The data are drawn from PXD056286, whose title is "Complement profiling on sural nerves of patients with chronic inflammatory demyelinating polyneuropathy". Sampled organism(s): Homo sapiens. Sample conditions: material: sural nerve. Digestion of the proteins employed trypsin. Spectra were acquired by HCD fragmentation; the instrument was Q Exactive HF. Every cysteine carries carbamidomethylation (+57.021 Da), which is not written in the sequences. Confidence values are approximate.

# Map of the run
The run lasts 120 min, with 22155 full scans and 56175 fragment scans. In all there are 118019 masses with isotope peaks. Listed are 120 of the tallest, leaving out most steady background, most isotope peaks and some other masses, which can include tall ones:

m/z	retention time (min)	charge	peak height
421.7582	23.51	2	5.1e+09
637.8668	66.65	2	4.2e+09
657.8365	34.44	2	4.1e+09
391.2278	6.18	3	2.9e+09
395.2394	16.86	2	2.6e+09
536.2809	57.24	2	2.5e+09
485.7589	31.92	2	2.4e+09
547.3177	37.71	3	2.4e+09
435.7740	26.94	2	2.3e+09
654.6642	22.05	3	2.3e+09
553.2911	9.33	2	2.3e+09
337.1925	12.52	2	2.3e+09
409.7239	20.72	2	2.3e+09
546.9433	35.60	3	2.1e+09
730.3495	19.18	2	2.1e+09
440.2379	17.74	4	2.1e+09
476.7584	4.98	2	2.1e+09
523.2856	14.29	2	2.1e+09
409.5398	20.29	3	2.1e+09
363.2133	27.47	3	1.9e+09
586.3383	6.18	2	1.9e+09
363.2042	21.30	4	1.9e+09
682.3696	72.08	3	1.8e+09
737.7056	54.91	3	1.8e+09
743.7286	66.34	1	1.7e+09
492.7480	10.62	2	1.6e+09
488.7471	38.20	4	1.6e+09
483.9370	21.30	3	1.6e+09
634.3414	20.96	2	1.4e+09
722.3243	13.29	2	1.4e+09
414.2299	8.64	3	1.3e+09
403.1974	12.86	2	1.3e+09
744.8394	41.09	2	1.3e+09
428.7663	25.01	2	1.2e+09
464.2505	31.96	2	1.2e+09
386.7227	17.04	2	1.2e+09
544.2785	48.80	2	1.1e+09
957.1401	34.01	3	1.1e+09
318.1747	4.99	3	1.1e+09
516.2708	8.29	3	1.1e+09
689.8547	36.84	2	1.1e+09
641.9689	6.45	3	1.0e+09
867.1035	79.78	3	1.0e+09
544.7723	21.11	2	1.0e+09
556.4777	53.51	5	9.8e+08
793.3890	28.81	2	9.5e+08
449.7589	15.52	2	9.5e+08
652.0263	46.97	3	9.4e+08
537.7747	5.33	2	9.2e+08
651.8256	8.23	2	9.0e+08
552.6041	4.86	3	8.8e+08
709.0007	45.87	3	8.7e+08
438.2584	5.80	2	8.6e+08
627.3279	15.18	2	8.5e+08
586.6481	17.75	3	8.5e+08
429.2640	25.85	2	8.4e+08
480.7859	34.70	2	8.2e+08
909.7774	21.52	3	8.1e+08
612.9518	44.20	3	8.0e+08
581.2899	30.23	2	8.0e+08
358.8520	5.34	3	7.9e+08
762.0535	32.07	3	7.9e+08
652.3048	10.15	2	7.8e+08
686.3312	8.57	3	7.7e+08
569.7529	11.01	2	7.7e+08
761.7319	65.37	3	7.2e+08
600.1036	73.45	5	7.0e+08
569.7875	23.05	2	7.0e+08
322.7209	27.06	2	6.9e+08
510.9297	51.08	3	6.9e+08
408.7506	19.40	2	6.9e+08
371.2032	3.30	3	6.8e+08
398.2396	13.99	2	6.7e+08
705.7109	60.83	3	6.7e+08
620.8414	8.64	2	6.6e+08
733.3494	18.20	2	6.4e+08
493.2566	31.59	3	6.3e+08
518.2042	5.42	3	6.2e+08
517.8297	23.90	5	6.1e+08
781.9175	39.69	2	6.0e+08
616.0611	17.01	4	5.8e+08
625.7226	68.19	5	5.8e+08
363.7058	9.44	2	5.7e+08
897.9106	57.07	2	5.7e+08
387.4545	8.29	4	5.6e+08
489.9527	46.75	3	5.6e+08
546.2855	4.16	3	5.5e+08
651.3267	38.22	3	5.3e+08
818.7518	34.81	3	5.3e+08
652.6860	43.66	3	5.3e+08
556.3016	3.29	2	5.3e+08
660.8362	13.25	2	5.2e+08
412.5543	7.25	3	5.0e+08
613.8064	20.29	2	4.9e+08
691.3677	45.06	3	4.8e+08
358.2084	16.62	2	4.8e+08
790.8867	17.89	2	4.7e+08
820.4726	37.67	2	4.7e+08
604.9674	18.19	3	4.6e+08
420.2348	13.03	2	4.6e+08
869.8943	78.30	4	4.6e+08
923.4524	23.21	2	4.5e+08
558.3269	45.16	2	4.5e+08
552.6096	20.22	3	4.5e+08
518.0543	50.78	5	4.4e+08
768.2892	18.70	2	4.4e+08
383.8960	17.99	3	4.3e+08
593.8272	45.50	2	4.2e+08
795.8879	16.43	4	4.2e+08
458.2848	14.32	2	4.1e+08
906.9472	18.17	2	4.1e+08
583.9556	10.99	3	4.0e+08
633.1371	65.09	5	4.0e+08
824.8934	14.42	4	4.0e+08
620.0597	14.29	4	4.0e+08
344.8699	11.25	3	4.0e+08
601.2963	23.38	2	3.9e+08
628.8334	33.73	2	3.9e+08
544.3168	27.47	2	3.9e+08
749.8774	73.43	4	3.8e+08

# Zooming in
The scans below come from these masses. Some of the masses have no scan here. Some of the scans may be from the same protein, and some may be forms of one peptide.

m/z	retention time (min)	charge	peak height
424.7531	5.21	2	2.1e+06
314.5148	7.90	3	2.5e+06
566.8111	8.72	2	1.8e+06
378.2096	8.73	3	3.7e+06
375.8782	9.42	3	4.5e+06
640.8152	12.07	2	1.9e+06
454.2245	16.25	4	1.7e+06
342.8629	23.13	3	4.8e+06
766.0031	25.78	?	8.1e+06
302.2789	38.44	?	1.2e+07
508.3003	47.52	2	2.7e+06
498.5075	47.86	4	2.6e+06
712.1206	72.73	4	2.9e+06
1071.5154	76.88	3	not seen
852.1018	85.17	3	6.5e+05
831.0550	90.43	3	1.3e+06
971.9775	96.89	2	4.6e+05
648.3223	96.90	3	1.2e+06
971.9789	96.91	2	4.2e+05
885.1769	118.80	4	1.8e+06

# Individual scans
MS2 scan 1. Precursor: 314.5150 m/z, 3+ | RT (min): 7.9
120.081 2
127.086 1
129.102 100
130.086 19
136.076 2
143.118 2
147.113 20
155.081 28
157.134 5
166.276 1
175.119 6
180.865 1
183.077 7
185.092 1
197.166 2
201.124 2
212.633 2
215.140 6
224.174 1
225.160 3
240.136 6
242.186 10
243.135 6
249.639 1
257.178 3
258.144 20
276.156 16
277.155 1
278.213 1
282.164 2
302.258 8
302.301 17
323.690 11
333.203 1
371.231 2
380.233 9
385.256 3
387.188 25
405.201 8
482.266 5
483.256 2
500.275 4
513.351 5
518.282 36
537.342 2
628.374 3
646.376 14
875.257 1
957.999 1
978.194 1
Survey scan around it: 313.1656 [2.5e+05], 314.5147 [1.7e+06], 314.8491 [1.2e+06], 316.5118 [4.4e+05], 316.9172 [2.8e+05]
Proposed peptide: (-17.03)-QKLAELEK
Est. probability: 0.98
Annotated peaks:
147.113 y1
276.156 y2
518.282 y4
240.136 b2
212.633 b4(2+)
277.155 b5(2+)
129.102 y1-18
130.086 y1-17
258.144 y2-18
371.231 y3-18
500.275 y4-18

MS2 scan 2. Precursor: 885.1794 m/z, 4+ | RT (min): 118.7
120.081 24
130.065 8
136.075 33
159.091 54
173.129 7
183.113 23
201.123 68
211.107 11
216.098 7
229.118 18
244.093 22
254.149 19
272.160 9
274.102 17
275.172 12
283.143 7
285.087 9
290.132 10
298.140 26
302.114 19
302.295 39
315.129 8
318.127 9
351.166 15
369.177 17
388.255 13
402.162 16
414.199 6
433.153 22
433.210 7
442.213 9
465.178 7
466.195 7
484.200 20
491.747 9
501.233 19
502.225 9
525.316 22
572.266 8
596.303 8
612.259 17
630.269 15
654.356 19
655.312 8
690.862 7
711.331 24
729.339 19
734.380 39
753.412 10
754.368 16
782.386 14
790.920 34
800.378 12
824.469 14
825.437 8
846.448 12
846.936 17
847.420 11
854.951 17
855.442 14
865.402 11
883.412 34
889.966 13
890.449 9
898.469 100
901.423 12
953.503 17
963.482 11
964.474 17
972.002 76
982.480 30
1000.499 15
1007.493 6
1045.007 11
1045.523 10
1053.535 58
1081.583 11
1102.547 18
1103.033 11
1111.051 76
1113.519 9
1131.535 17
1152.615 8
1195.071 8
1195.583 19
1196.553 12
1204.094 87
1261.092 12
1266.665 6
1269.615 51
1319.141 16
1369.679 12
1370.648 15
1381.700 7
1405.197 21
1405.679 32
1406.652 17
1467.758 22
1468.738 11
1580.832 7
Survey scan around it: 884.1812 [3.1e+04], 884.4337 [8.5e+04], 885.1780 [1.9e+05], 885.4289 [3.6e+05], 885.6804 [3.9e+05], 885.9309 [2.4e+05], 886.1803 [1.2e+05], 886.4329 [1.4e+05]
Proposed peptide: EVSADQVATVMWDYFSQLSNNAKEAVEHLQK
Est. probability: 0.99
Annotated peaks:
275.172 y2
388.255 y3
525.316 y4
654.356 y5
753.412 y6
824.469 y7
953.503 y8
1081.583 y9
1152.615 y10
1266.665 y11
690.862 y12(2+)
1467.758 y13
734.380 y13(2+)
1580.832 y14
790.920 y14(2+)
854.951 y15(2+)
898.469 y16(2+)
972.002 y17(2+)
1053.535 y18(2+)
1111.051 y19(2+)
1204.094 y20(2+)
1269.615 y21(2+)
1319.141 y22(2+)
1369.679 y23(2+)
1405.197 y24(2+)
229.118 b2
630.269 b6
729.339 b7
800.378 b8
901.423 b9
1000.499 b10
1131.535 b11
846.448 y15-17(2+)
889.966 y16-17(2+)
963.482 y17-17(2+)
1045.007 y18-17(2+)
1102.547 y19-17(2+)
1195.071 y20-18(2+)
1195.583 y20-17(2+)
1261.092 y21-17(2+)
211.107 b2-18
298.140 b3-18
369.177 b4-18
484.200 b5-18
612.259 b6-18
711.331 b7-18
883.412 b9-18
982.480 b10-18
1113.519 b11-18
201.123 a2
216.098 internal-SQ
244.093 internal-DQ
254.149 internal-VAT-18
272.160 internal-VAT
274.102 internal-SAD
290.132 internal-MW-28
302.114 internal-WD
315.129 internal-ADQ
318.127 internal-MW
402.162 internal-SADQ
414.199 internal-ADQV
433.153 internal-MWD
465.178 internal-WDY
120.081 imm F
136.075 imm Y
159.091 imm W

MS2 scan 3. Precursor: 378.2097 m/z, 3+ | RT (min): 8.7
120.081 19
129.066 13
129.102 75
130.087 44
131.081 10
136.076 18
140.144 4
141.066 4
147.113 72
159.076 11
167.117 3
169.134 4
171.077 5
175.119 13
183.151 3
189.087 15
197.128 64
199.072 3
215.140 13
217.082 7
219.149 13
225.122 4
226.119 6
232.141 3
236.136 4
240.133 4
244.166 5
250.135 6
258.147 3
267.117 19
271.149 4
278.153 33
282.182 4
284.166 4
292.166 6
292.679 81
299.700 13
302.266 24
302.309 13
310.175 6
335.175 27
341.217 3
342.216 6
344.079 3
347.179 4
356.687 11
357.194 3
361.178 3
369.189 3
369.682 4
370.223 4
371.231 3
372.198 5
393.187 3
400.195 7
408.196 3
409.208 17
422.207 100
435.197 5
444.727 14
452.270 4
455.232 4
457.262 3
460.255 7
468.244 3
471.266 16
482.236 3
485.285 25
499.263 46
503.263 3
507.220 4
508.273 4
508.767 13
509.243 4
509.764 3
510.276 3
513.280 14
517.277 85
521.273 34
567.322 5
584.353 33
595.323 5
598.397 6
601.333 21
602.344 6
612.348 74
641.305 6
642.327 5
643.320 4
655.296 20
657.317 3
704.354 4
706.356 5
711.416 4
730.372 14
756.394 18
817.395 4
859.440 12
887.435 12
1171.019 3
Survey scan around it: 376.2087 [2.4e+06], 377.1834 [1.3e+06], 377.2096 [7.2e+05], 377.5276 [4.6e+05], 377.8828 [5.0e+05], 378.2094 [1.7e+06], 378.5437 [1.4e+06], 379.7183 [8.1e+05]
Proposed peptide: VNREIVSGMK
Est. probability: 0.99
Annotated peaks:
147.113 y1
278.153 y2
335.175 y3
422.207 y4
521.273 y5
460.255 y8(2+)
517.277 y9(2+)
370.223 b3
499.263 b4
250.135 b4(2+)
612.348 b5
711.416 b6
129.102 y1-18
130.087 y1-17
503.263 y5-18
508.273 y9-18(2+)
508.767 y9-17(2+)
482.236 b4-17
595.323 b5-17
471.266 a4
584.353 a5
400.195 internal-NRE
513.280 internal-NREI

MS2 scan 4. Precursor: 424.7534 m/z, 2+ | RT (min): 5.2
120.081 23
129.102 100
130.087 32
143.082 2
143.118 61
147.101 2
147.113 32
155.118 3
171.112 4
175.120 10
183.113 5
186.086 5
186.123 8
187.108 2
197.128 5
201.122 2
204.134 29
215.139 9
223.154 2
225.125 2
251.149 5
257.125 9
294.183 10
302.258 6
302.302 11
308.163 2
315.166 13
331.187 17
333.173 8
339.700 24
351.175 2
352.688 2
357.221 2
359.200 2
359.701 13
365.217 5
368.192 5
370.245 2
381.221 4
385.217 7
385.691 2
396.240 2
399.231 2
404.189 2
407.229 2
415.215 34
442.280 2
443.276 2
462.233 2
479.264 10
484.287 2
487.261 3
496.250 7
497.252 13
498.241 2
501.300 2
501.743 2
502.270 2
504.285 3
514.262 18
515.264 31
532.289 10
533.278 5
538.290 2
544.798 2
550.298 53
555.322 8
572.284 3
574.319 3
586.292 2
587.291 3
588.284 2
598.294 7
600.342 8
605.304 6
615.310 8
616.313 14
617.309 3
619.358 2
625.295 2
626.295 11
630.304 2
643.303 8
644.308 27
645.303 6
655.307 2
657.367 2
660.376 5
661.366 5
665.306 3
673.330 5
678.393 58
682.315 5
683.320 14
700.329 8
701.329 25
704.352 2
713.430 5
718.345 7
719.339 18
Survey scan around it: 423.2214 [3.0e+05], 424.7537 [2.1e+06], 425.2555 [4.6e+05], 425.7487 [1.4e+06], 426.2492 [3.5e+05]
Proposed peptide: GIKANAFK
Est. probability: 0.99
Annotated peaks:
147.113 y1
294.183 y2
365.217 y3
479.264 y4
550.298 y5
678.393 y6
339.700 y6(2+)
396.240 y7(2+)
171.112 b2
370.245 b4
484.287 b5
555.322 b6
129.102 y1-18
130.087 y1-17
462.233 y4-17
533.278 y5-17
661.366 y6-17
331.187 y6-17(2+)
538.290 b6-17
143.118 a2
257.125 internal-ANA
385.217 internal-KANA
120.081 imm F

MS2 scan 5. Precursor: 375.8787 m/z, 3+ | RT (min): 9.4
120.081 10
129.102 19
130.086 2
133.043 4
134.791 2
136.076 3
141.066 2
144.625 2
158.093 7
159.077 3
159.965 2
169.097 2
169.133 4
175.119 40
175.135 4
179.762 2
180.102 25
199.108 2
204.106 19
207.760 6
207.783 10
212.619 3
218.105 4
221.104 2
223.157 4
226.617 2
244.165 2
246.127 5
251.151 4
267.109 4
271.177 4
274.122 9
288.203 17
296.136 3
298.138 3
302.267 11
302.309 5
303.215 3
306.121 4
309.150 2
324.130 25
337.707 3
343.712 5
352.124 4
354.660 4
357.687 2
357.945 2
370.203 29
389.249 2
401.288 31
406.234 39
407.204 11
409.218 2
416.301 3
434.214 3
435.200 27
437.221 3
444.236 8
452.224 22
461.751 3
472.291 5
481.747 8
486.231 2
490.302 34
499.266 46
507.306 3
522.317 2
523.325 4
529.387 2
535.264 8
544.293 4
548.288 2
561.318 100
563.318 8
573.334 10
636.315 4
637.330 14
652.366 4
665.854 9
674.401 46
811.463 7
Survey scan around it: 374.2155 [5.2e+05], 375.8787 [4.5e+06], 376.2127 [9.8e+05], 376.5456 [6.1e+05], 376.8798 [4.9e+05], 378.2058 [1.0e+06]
Proposed peptide: KGEHICLIR
Est. probability: 0.99
Annotated peaks:
175.119 y1
288.203 y2
401.288 y3
561.318 y4
674.401 y5
337.707 y5(2+)
811.463 y6
406.234 y6(2+)
499.266 y8(2+)
452.224 b4
226.617 b4(2+)
158.093 y1-17
271.177 y2-17
544.293 y4-17
461.751 y7-18(2+)
169.097 b2-17
298.138 b3-17
434.214 b4-18
435.200 b4-17
218.105 b4-17(2+)
548.288 b5-17
354.660 b6-17(2+)
370.203 parent-17(3+)
563.318 parent(2+)
223.157 internal-HI-28
246.127 internal-IC-28
251.151 internal-HI
267.109 internal-EH
274.122 internal-IC
306.121 internal-GEH-18
324.130 internal-GEH
133.043 imm C(cam)

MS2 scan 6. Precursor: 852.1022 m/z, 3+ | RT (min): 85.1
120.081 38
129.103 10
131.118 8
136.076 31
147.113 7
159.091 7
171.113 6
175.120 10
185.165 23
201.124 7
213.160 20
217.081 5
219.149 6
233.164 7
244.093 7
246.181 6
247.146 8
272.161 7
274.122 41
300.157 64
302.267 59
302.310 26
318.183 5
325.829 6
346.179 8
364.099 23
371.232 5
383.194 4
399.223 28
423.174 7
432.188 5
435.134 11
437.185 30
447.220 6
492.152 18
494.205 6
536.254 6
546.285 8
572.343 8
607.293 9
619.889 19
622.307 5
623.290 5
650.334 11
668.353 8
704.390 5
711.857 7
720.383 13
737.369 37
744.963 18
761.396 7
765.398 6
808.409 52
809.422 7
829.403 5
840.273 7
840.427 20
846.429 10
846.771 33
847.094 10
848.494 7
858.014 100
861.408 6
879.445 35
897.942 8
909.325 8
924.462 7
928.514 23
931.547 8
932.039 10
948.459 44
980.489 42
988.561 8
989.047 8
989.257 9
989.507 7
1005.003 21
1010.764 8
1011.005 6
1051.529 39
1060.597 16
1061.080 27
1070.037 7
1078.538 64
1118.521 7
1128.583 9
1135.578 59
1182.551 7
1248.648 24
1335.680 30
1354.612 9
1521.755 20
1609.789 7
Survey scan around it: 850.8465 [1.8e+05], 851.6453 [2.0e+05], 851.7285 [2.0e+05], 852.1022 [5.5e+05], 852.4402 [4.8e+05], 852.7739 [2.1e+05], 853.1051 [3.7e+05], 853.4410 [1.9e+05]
Proposed peptide: ADIVFLTDASWSIGDDNFNKVVK
Est. probability: 0.99
Annotated peaks:
147.113 y1
246.181 y2
848.494 y7
1078.538 y9
1135.578 y10
1248.648 y11
1335.680 y12
668.353 y12(2+)
1521.755 y13
761.396 y13(2+)
840.427 y15(2+)
897.942 y16(2+)
948.459 y17(2+)
1005.003 y18(2+)
300.157 b3
399.223 b4
546.285 b5
129.103 y1-18
1070.037 y19-17(2+)
272.161 a3
846.429 parent-17(3+)
432.188 internal-ASWS
120.081 imm F
159.091 imm W

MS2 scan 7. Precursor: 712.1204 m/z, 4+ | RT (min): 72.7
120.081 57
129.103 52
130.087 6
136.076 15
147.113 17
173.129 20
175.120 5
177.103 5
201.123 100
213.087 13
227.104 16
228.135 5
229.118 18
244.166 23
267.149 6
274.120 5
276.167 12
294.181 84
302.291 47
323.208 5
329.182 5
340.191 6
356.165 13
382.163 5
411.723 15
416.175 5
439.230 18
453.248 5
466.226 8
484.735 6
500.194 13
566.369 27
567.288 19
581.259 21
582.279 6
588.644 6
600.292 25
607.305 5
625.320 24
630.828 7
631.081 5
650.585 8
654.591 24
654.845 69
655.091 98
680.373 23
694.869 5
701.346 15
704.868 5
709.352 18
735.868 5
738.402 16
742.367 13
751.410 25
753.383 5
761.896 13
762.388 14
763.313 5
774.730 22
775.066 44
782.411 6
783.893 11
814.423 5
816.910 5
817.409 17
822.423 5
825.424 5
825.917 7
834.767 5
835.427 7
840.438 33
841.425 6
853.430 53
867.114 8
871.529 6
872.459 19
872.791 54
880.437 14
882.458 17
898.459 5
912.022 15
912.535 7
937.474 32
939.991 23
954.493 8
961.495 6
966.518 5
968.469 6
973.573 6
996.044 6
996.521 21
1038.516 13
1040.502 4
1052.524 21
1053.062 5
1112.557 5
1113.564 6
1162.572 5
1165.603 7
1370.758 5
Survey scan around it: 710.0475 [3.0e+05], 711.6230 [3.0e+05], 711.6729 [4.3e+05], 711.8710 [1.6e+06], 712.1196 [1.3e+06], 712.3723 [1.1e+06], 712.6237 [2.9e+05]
Proposed peptide: no confident match

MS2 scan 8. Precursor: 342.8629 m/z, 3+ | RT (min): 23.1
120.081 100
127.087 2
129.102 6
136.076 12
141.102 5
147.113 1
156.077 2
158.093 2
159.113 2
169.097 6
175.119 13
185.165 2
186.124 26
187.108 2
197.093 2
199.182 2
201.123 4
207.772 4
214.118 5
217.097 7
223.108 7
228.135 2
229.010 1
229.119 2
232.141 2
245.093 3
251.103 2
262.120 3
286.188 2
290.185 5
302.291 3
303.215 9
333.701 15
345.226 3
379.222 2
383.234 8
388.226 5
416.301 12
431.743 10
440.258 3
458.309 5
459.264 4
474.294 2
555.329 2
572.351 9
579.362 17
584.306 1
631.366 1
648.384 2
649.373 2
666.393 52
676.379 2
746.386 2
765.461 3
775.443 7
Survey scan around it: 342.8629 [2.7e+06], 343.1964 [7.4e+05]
Proposed peptide: FNVSYLKR
Est. probability: 0.99
Annotated peaks:
175.119 y1
303.215 y2
416.301 y3
579.362 y4
290.185 y4(2+)
666.393 y5
333.701 y5(2+)
765.461 y6
383.234 y6(2+)
440.258 y7(2+)
262.120 b2
158.093 y1-17
286.188 y2-17
648.384 y5-18
649.373 y5-17
431.743 y7-17(2+)
245.093 b2-17
159.113 internal-VS-28
169.097 internal-VS-18
186.124 internal-NV-28
187.108 internal-VS
214.118 internal-NV
223.108 internal-SY-28
251.103 internal-SY
120.081 imm F
136.076 imm Y

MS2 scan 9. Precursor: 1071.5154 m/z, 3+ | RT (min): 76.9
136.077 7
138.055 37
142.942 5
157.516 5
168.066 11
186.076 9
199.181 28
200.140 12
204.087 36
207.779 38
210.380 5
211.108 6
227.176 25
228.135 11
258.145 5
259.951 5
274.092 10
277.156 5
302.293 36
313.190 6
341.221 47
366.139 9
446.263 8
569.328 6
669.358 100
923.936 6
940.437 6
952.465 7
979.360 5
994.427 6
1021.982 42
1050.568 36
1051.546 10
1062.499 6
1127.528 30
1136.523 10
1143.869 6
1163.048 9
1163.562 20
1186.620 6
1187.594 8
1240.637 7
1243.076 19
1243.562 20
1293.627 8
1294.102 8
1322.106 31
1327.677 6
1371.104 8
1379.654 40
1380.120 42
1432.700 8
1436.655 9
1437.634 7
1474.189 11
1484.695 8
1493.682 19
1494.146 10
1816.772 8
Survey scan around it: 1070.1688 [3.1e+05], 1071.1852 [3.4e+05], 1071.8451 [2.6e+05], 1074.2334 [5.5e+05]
Proposed peptide: LLNLDGTCADSYSFVFSRDPN(+0.98)GLPPEAQK
Est. probability: 0.40
Next best: something else - 0.60
Annotated peaks:
669.358 y6
1051.546 y10
1163.562 y21(2+)
1243.562 y22(2+)
1294.102 y23(2+)
1380.120 y25(2+)
1436.655 y26(2+)
1493.682 y27(2+)
227.176 b2
341.221 b3
569.328 b5
258.145 y2-17
1371.104 y25-18(2+)
1484.695 y27-18(2+)
940.437 b9-18
199.181 a2
136.077 imm Y

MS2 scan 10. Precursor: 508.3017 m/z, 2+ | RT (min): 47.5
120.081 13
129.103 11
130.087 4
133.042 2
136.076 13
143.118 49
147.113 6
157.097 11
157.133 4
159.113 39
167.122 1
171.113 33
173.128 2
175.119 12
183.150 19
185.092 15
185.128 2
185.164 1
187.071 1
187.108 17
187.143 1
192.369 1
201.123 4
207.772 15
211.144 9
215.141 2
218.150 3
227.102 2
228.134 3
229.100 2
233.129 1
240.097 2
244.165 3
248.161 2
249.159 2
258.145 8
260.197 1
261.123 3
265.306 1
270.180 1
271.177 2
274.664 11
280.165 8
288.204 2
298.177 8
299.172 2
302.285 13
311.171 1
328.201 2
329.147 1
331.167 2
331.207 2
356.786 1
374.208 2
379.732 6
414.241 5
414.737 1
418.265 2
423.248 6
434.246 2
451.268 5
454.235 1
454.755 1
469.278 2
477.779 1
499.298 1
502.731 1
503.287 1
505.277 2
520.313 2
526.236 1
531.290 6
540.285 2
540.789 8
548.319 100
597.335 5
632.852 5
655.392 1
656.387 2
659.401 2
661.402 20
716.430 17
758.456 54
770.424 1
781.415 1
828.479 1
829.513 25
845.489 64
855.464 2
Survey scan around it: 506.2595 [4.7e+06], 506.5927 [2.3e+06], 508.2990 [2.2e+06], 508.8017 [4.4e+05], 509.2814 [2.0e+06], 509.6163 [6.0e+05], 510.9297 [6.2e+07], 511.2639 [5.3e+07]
Proposed peptide: AVSPLPYLR
Est. probability: 0.99
Annotated peaks:
175.119 y1
288.204 y2
451.268 y3
548.319 y4
274.664 y4(2+)
661.402 y5
331.207 y5(2+)
758.456 y6
379.732 y6(2+)
845.489 y7
423.248 y7(2+)
171.113 b2
258.145 b3
271.177 y2-17
531.290 y4-17
414.241 y7-18(2+)
414.737 y7-17(2+)
143.118 a2
499.298 parent-18(2+)
157.097 internal-SP-28
159.113 internal-VS-28
183.150 internal-PL-28
185.092 internal-SP
187.108 internal-VS
211.144 internal-PL
233.129 internal-PY-28
261.123 internal-PY
280.165 internal-SPL-18
298.177 internal-SPL
374.208 internal-LPY
136.076 imm Y

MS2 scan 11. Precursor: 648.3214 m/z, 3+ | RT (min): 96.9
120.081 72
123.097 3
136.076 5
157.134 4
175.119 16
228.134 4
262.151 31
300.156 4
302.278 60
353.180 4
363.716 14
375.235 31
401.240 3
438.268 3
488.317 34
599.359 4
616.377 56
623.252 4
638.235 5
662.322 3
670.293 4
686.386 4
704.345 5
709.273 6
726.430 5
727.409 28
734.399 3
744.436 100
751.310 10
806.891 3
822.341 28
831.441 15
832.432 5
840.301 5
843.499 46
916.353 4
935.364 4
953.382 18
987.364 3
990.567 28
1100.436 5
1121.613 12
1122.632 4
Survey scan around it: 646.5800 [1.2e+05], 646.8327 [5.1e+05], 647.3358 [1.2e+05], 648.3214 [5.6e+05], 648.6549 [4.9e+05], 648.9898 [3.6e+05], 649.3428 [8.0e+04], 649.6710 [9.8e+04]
Proposed peptide: LADYCAGAMFVQQLLSR
Est. probability: 0.99
Annotated peaks:
175.119 y1
262.151 y2
375.235 y3
488.317 y4
616.377 y5
744.436 y6
843.499 y7
990.567 y8
1121.613 y9
300.156 b3
623.252 b5
751.310 b7
822.341 b8
953.382 b9
1100.436 b10
599.359 y5-17
726.430 y6-18
727.409 y6-17
363.716 y6-18(2+)
935.364 b9-18
157.134 a2
228.134 internal-VQ
120.081 imm F
136.076 imm Y

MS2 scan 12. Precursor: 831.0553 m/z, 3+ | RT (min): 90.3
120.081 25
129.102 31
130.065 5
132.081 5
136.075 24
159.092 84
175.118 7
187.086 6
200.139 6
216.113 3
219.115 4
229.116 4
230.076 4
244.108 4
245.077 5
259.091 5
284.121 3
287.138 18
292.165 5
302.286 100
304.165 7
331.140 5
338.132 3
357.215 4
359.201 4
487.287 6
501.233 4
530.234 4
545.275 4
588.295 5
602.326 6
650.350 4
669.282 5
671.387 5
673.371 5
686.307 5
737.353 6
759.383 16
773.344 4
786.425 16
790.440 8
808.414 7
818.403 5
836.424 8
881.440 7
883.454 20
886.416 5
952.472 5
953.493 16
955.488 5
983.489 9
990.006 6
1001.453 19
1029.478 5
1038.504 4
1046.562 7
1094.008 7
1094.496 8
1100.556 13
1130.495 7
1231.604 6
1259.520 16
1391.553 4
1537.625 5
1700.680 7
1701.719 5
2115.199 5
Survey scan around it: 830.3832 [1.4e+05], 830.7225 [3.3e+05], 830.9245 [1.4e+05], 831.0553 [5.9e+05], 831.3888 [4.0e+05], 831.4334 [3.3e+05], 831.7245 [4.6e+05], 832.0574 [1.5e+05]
Proposed peptide: AKDQNESLDEEMFYKLTSGWV at M+1
Est. probability: 0.99
Annotated peaks:
304.165 y2
790.440 y7
953.493 y8
1100.556 y9
1231.604 y10
200.139 b2
686.307 b6
773.344 b7
886.416 b8
1001.453 b9
501.233 b9(2+)
1130.495 b10
1259.520 b11
1537.625 b13
1700.680 b14
1094.008 b19(2+)
669.282 b6-17
216.113 internal-GW-28
229.116 internal-LD
244.108 internal-GW
245.077 internal-DE
259.091 internal-EE
292.165 internal-YK
331.140 internal-SGW
120.081 imm F
136.075 imm Y
159.092 imm W

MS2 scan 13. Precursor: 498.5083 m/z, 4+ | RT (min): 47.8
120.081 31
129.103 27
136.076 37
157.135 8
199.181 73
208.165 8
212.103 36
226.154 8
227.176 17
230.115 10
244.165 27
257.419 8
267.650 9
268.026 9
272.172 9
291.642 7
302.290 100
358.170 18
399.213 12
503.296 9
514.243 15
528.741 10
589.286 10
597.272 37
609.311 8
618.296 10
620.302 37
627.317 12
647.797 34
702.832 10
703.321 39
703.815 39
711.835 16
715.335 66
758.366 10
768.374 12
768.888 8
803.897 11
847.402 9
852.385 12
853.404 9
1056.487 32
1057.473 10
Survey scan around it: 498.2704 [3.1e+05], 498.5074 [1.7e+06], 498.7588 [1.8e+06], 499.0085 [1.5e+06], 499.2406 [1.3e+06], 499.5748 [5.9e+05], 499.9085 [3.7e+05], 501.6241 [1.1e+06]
Proposed peptide: LLASALQTHGFHPCWPR
Est. probability: 0.99
Annotated peaks:
272.172 y2
715.335 y5
358.170 y5(2+)
852.385 y6
1056.487 y8
528.741 y8(2+)
597.272 y9(2+)
647.797 y10(2+)
711.835 y11(2+)
768.374 y12(2+)
803.897 y13(2+)
847.402 y14(2+)
227.176 b2
702.832 y11-18(2+)
703.321 y11-17(2+)
758.366 b14-18(2+)
199.181 a2
212.103 internal-QT-18
230.115 internal-QT
120.081 imm F

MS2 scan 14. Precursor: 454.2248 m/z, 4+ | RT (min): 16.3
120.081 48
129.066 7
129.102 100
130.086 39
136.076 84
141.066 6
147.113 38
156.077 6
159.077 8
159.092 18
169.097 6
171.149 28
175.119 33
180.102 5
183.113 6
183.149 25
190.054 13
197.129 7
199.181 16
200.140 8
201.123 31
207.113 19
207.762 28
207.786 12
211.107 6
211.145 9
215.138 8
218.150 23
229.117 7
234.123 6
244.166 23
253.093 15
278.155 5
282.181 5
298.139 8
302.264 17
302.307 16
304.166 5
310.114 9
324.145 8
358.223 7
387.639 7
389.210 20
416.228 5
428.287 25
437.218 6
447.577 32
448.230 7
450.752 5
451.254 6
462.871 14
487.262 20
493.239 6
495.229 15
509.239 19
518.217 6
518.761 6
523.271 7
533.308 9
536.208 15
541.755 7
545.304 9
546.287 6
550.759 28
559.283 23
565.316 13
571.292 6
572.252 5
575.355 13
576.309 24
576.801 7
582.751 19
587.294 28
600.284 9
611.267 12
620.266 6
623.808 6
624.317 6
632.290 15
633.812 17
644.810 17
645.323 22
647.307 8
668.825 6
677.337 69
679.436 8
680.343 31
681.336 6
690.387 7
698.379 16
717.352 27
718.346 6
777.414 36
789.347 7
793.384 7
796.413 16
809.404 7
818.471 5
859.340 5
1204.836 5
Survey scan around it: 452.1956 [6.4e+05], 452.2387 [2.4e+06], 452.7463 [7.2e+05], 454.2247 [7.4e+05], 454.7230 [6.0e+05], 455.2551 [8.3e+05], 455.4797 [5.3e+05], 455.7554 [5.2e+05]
Proposed peptide: HN(+0.98)GPEHWHKDFPIAK
Est. probability: 0.98
Annotated peaks:
147.113 y1
218.150 y2
428.287 y4
575.355 y5
690.387 y6
818.471 y7
253.093 b2
310.114 b3
536.208 b5
859.340 b7
620.266 b10(2+)
462.871 b11(3+)
129.102 y1-18
130.086 y1-17
200.140 y2-18
201.123 y2-17
611.267 b10-18(2+)
282.181 internal-PIA
120.081 imm F
159.092 imm W

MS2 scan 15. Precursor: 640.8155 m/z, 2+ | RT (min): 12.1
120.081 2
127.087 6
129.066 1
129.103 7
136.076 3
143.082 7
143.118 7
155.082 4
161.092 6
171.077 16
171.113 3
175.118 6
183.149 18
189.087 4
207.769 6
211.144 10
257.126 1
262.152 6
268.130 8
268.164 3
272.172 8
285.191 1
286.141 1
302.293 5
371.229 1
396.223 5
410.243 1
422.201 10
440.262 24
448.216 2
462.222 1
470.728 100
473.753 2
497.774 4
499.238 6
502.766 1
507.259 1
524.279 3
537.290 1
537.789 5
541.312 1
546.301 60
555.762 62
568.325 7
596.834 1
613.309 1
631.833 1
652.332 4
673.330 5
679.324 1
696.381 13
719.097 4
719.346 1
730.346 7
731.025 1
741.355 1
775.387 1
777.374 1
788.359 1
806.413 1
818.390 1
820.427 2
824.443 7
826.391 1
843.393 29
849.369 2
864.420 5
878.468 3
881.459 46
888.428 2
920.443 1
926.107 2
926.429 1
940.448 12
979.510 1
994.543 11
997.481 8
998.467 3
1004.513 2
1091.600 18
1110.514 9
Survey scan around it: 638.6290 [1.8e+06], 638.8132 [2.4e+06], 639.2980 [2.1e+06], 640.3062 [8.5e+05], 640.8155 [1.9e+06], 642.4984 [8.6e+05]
Proposed peptide: GLP(+15.99)GPP(+15.99)GPQGESR
Est. probability: 0.90
Annotated peaks:
175.118 y1
262.152 y2
448.216 y4
673.330 y6
730.346 y7
843.393 y8
422.201 y8(2+)
940.448 y9
470.728 y9(2+)
997.481 y10
499.238 y10(2+)
1110.514 y11
555.762 y11(2+)
171.113 b2
462.222 y9-17(2+)
143.118 a2
127.087 internal-GP-28
143.082 internal-P(+15.99)G-28
155.082 internal-GP
171.077 internal-P(+15.99)G
268.130 internal-P(+15.99)GP

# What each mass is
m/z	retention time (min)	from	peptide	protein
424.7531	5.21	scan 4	GIKANAFK	OGN
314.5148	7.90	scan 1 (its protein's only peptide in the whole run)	(-17.03)-QKLAELEK	CCDC150 (rests on one peptide)
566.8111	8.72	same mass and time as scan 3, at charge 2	VNREIVSGMK	ARHGDIA
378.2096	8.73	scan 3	VNREIVSGMK	ARHGDIA
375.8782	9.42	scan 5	KGEHICLIR	SORBS3
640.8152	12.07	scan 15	GLP(+15.99)GPP(+15.99)GPQGESR	COL12A1
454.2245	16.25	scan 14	HN(+0.98)GPEHWHKDFPIAK	CA2
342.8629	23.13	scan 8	FNVSYLKR	CLC
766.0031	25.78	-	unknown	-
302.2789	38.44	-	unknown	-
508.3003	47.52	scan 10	AVSPLPYLR	VWF
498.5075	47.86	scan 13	LLASALQTHGFHPCWPR	ENTPD2
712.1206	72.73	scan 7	unknown	-
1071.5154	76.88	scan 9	LLNLDGTCADSYSFVFSRDPN(+0.98)GLPPEAQK (only a guess)	RBP4, if the peptide is right
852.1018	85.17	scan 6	ADIVFLTDASWSIGDDNFNKVVK	COL12A1
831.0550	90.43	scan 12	AKDQNESLDEEMFYKLTSGWV at M+1	FERMT2
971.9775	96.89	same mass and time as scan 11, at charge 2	LADYCAGAMFVQQLLSR	ENTPD2
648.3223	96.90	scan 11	LADYCAGAMFVQQLLSR	ENTPD2
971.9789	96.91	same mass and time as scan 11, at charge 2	LADYCAGAMFVQQLLSR	ENTPD2
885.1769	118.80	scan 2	EVSADQVATVMWDYFSQLSNNAKEAVEHLQK	APOA4

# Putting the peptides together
- Scans 6 and 15: 2 peptides of Collagen alpha-1(XII) chain (COL12A1, Q99715). These scans cover residues 2322-2344 and 2998-3010 of its 3063 residues.
- Scans 11 and 13: 2 peptides of Ectonucleoside triphosphate diphosphohydrolase 2 (ENTPD2, Q9Y5L3). These scans cover residues 252-268 and 395-411 of its 495 residues.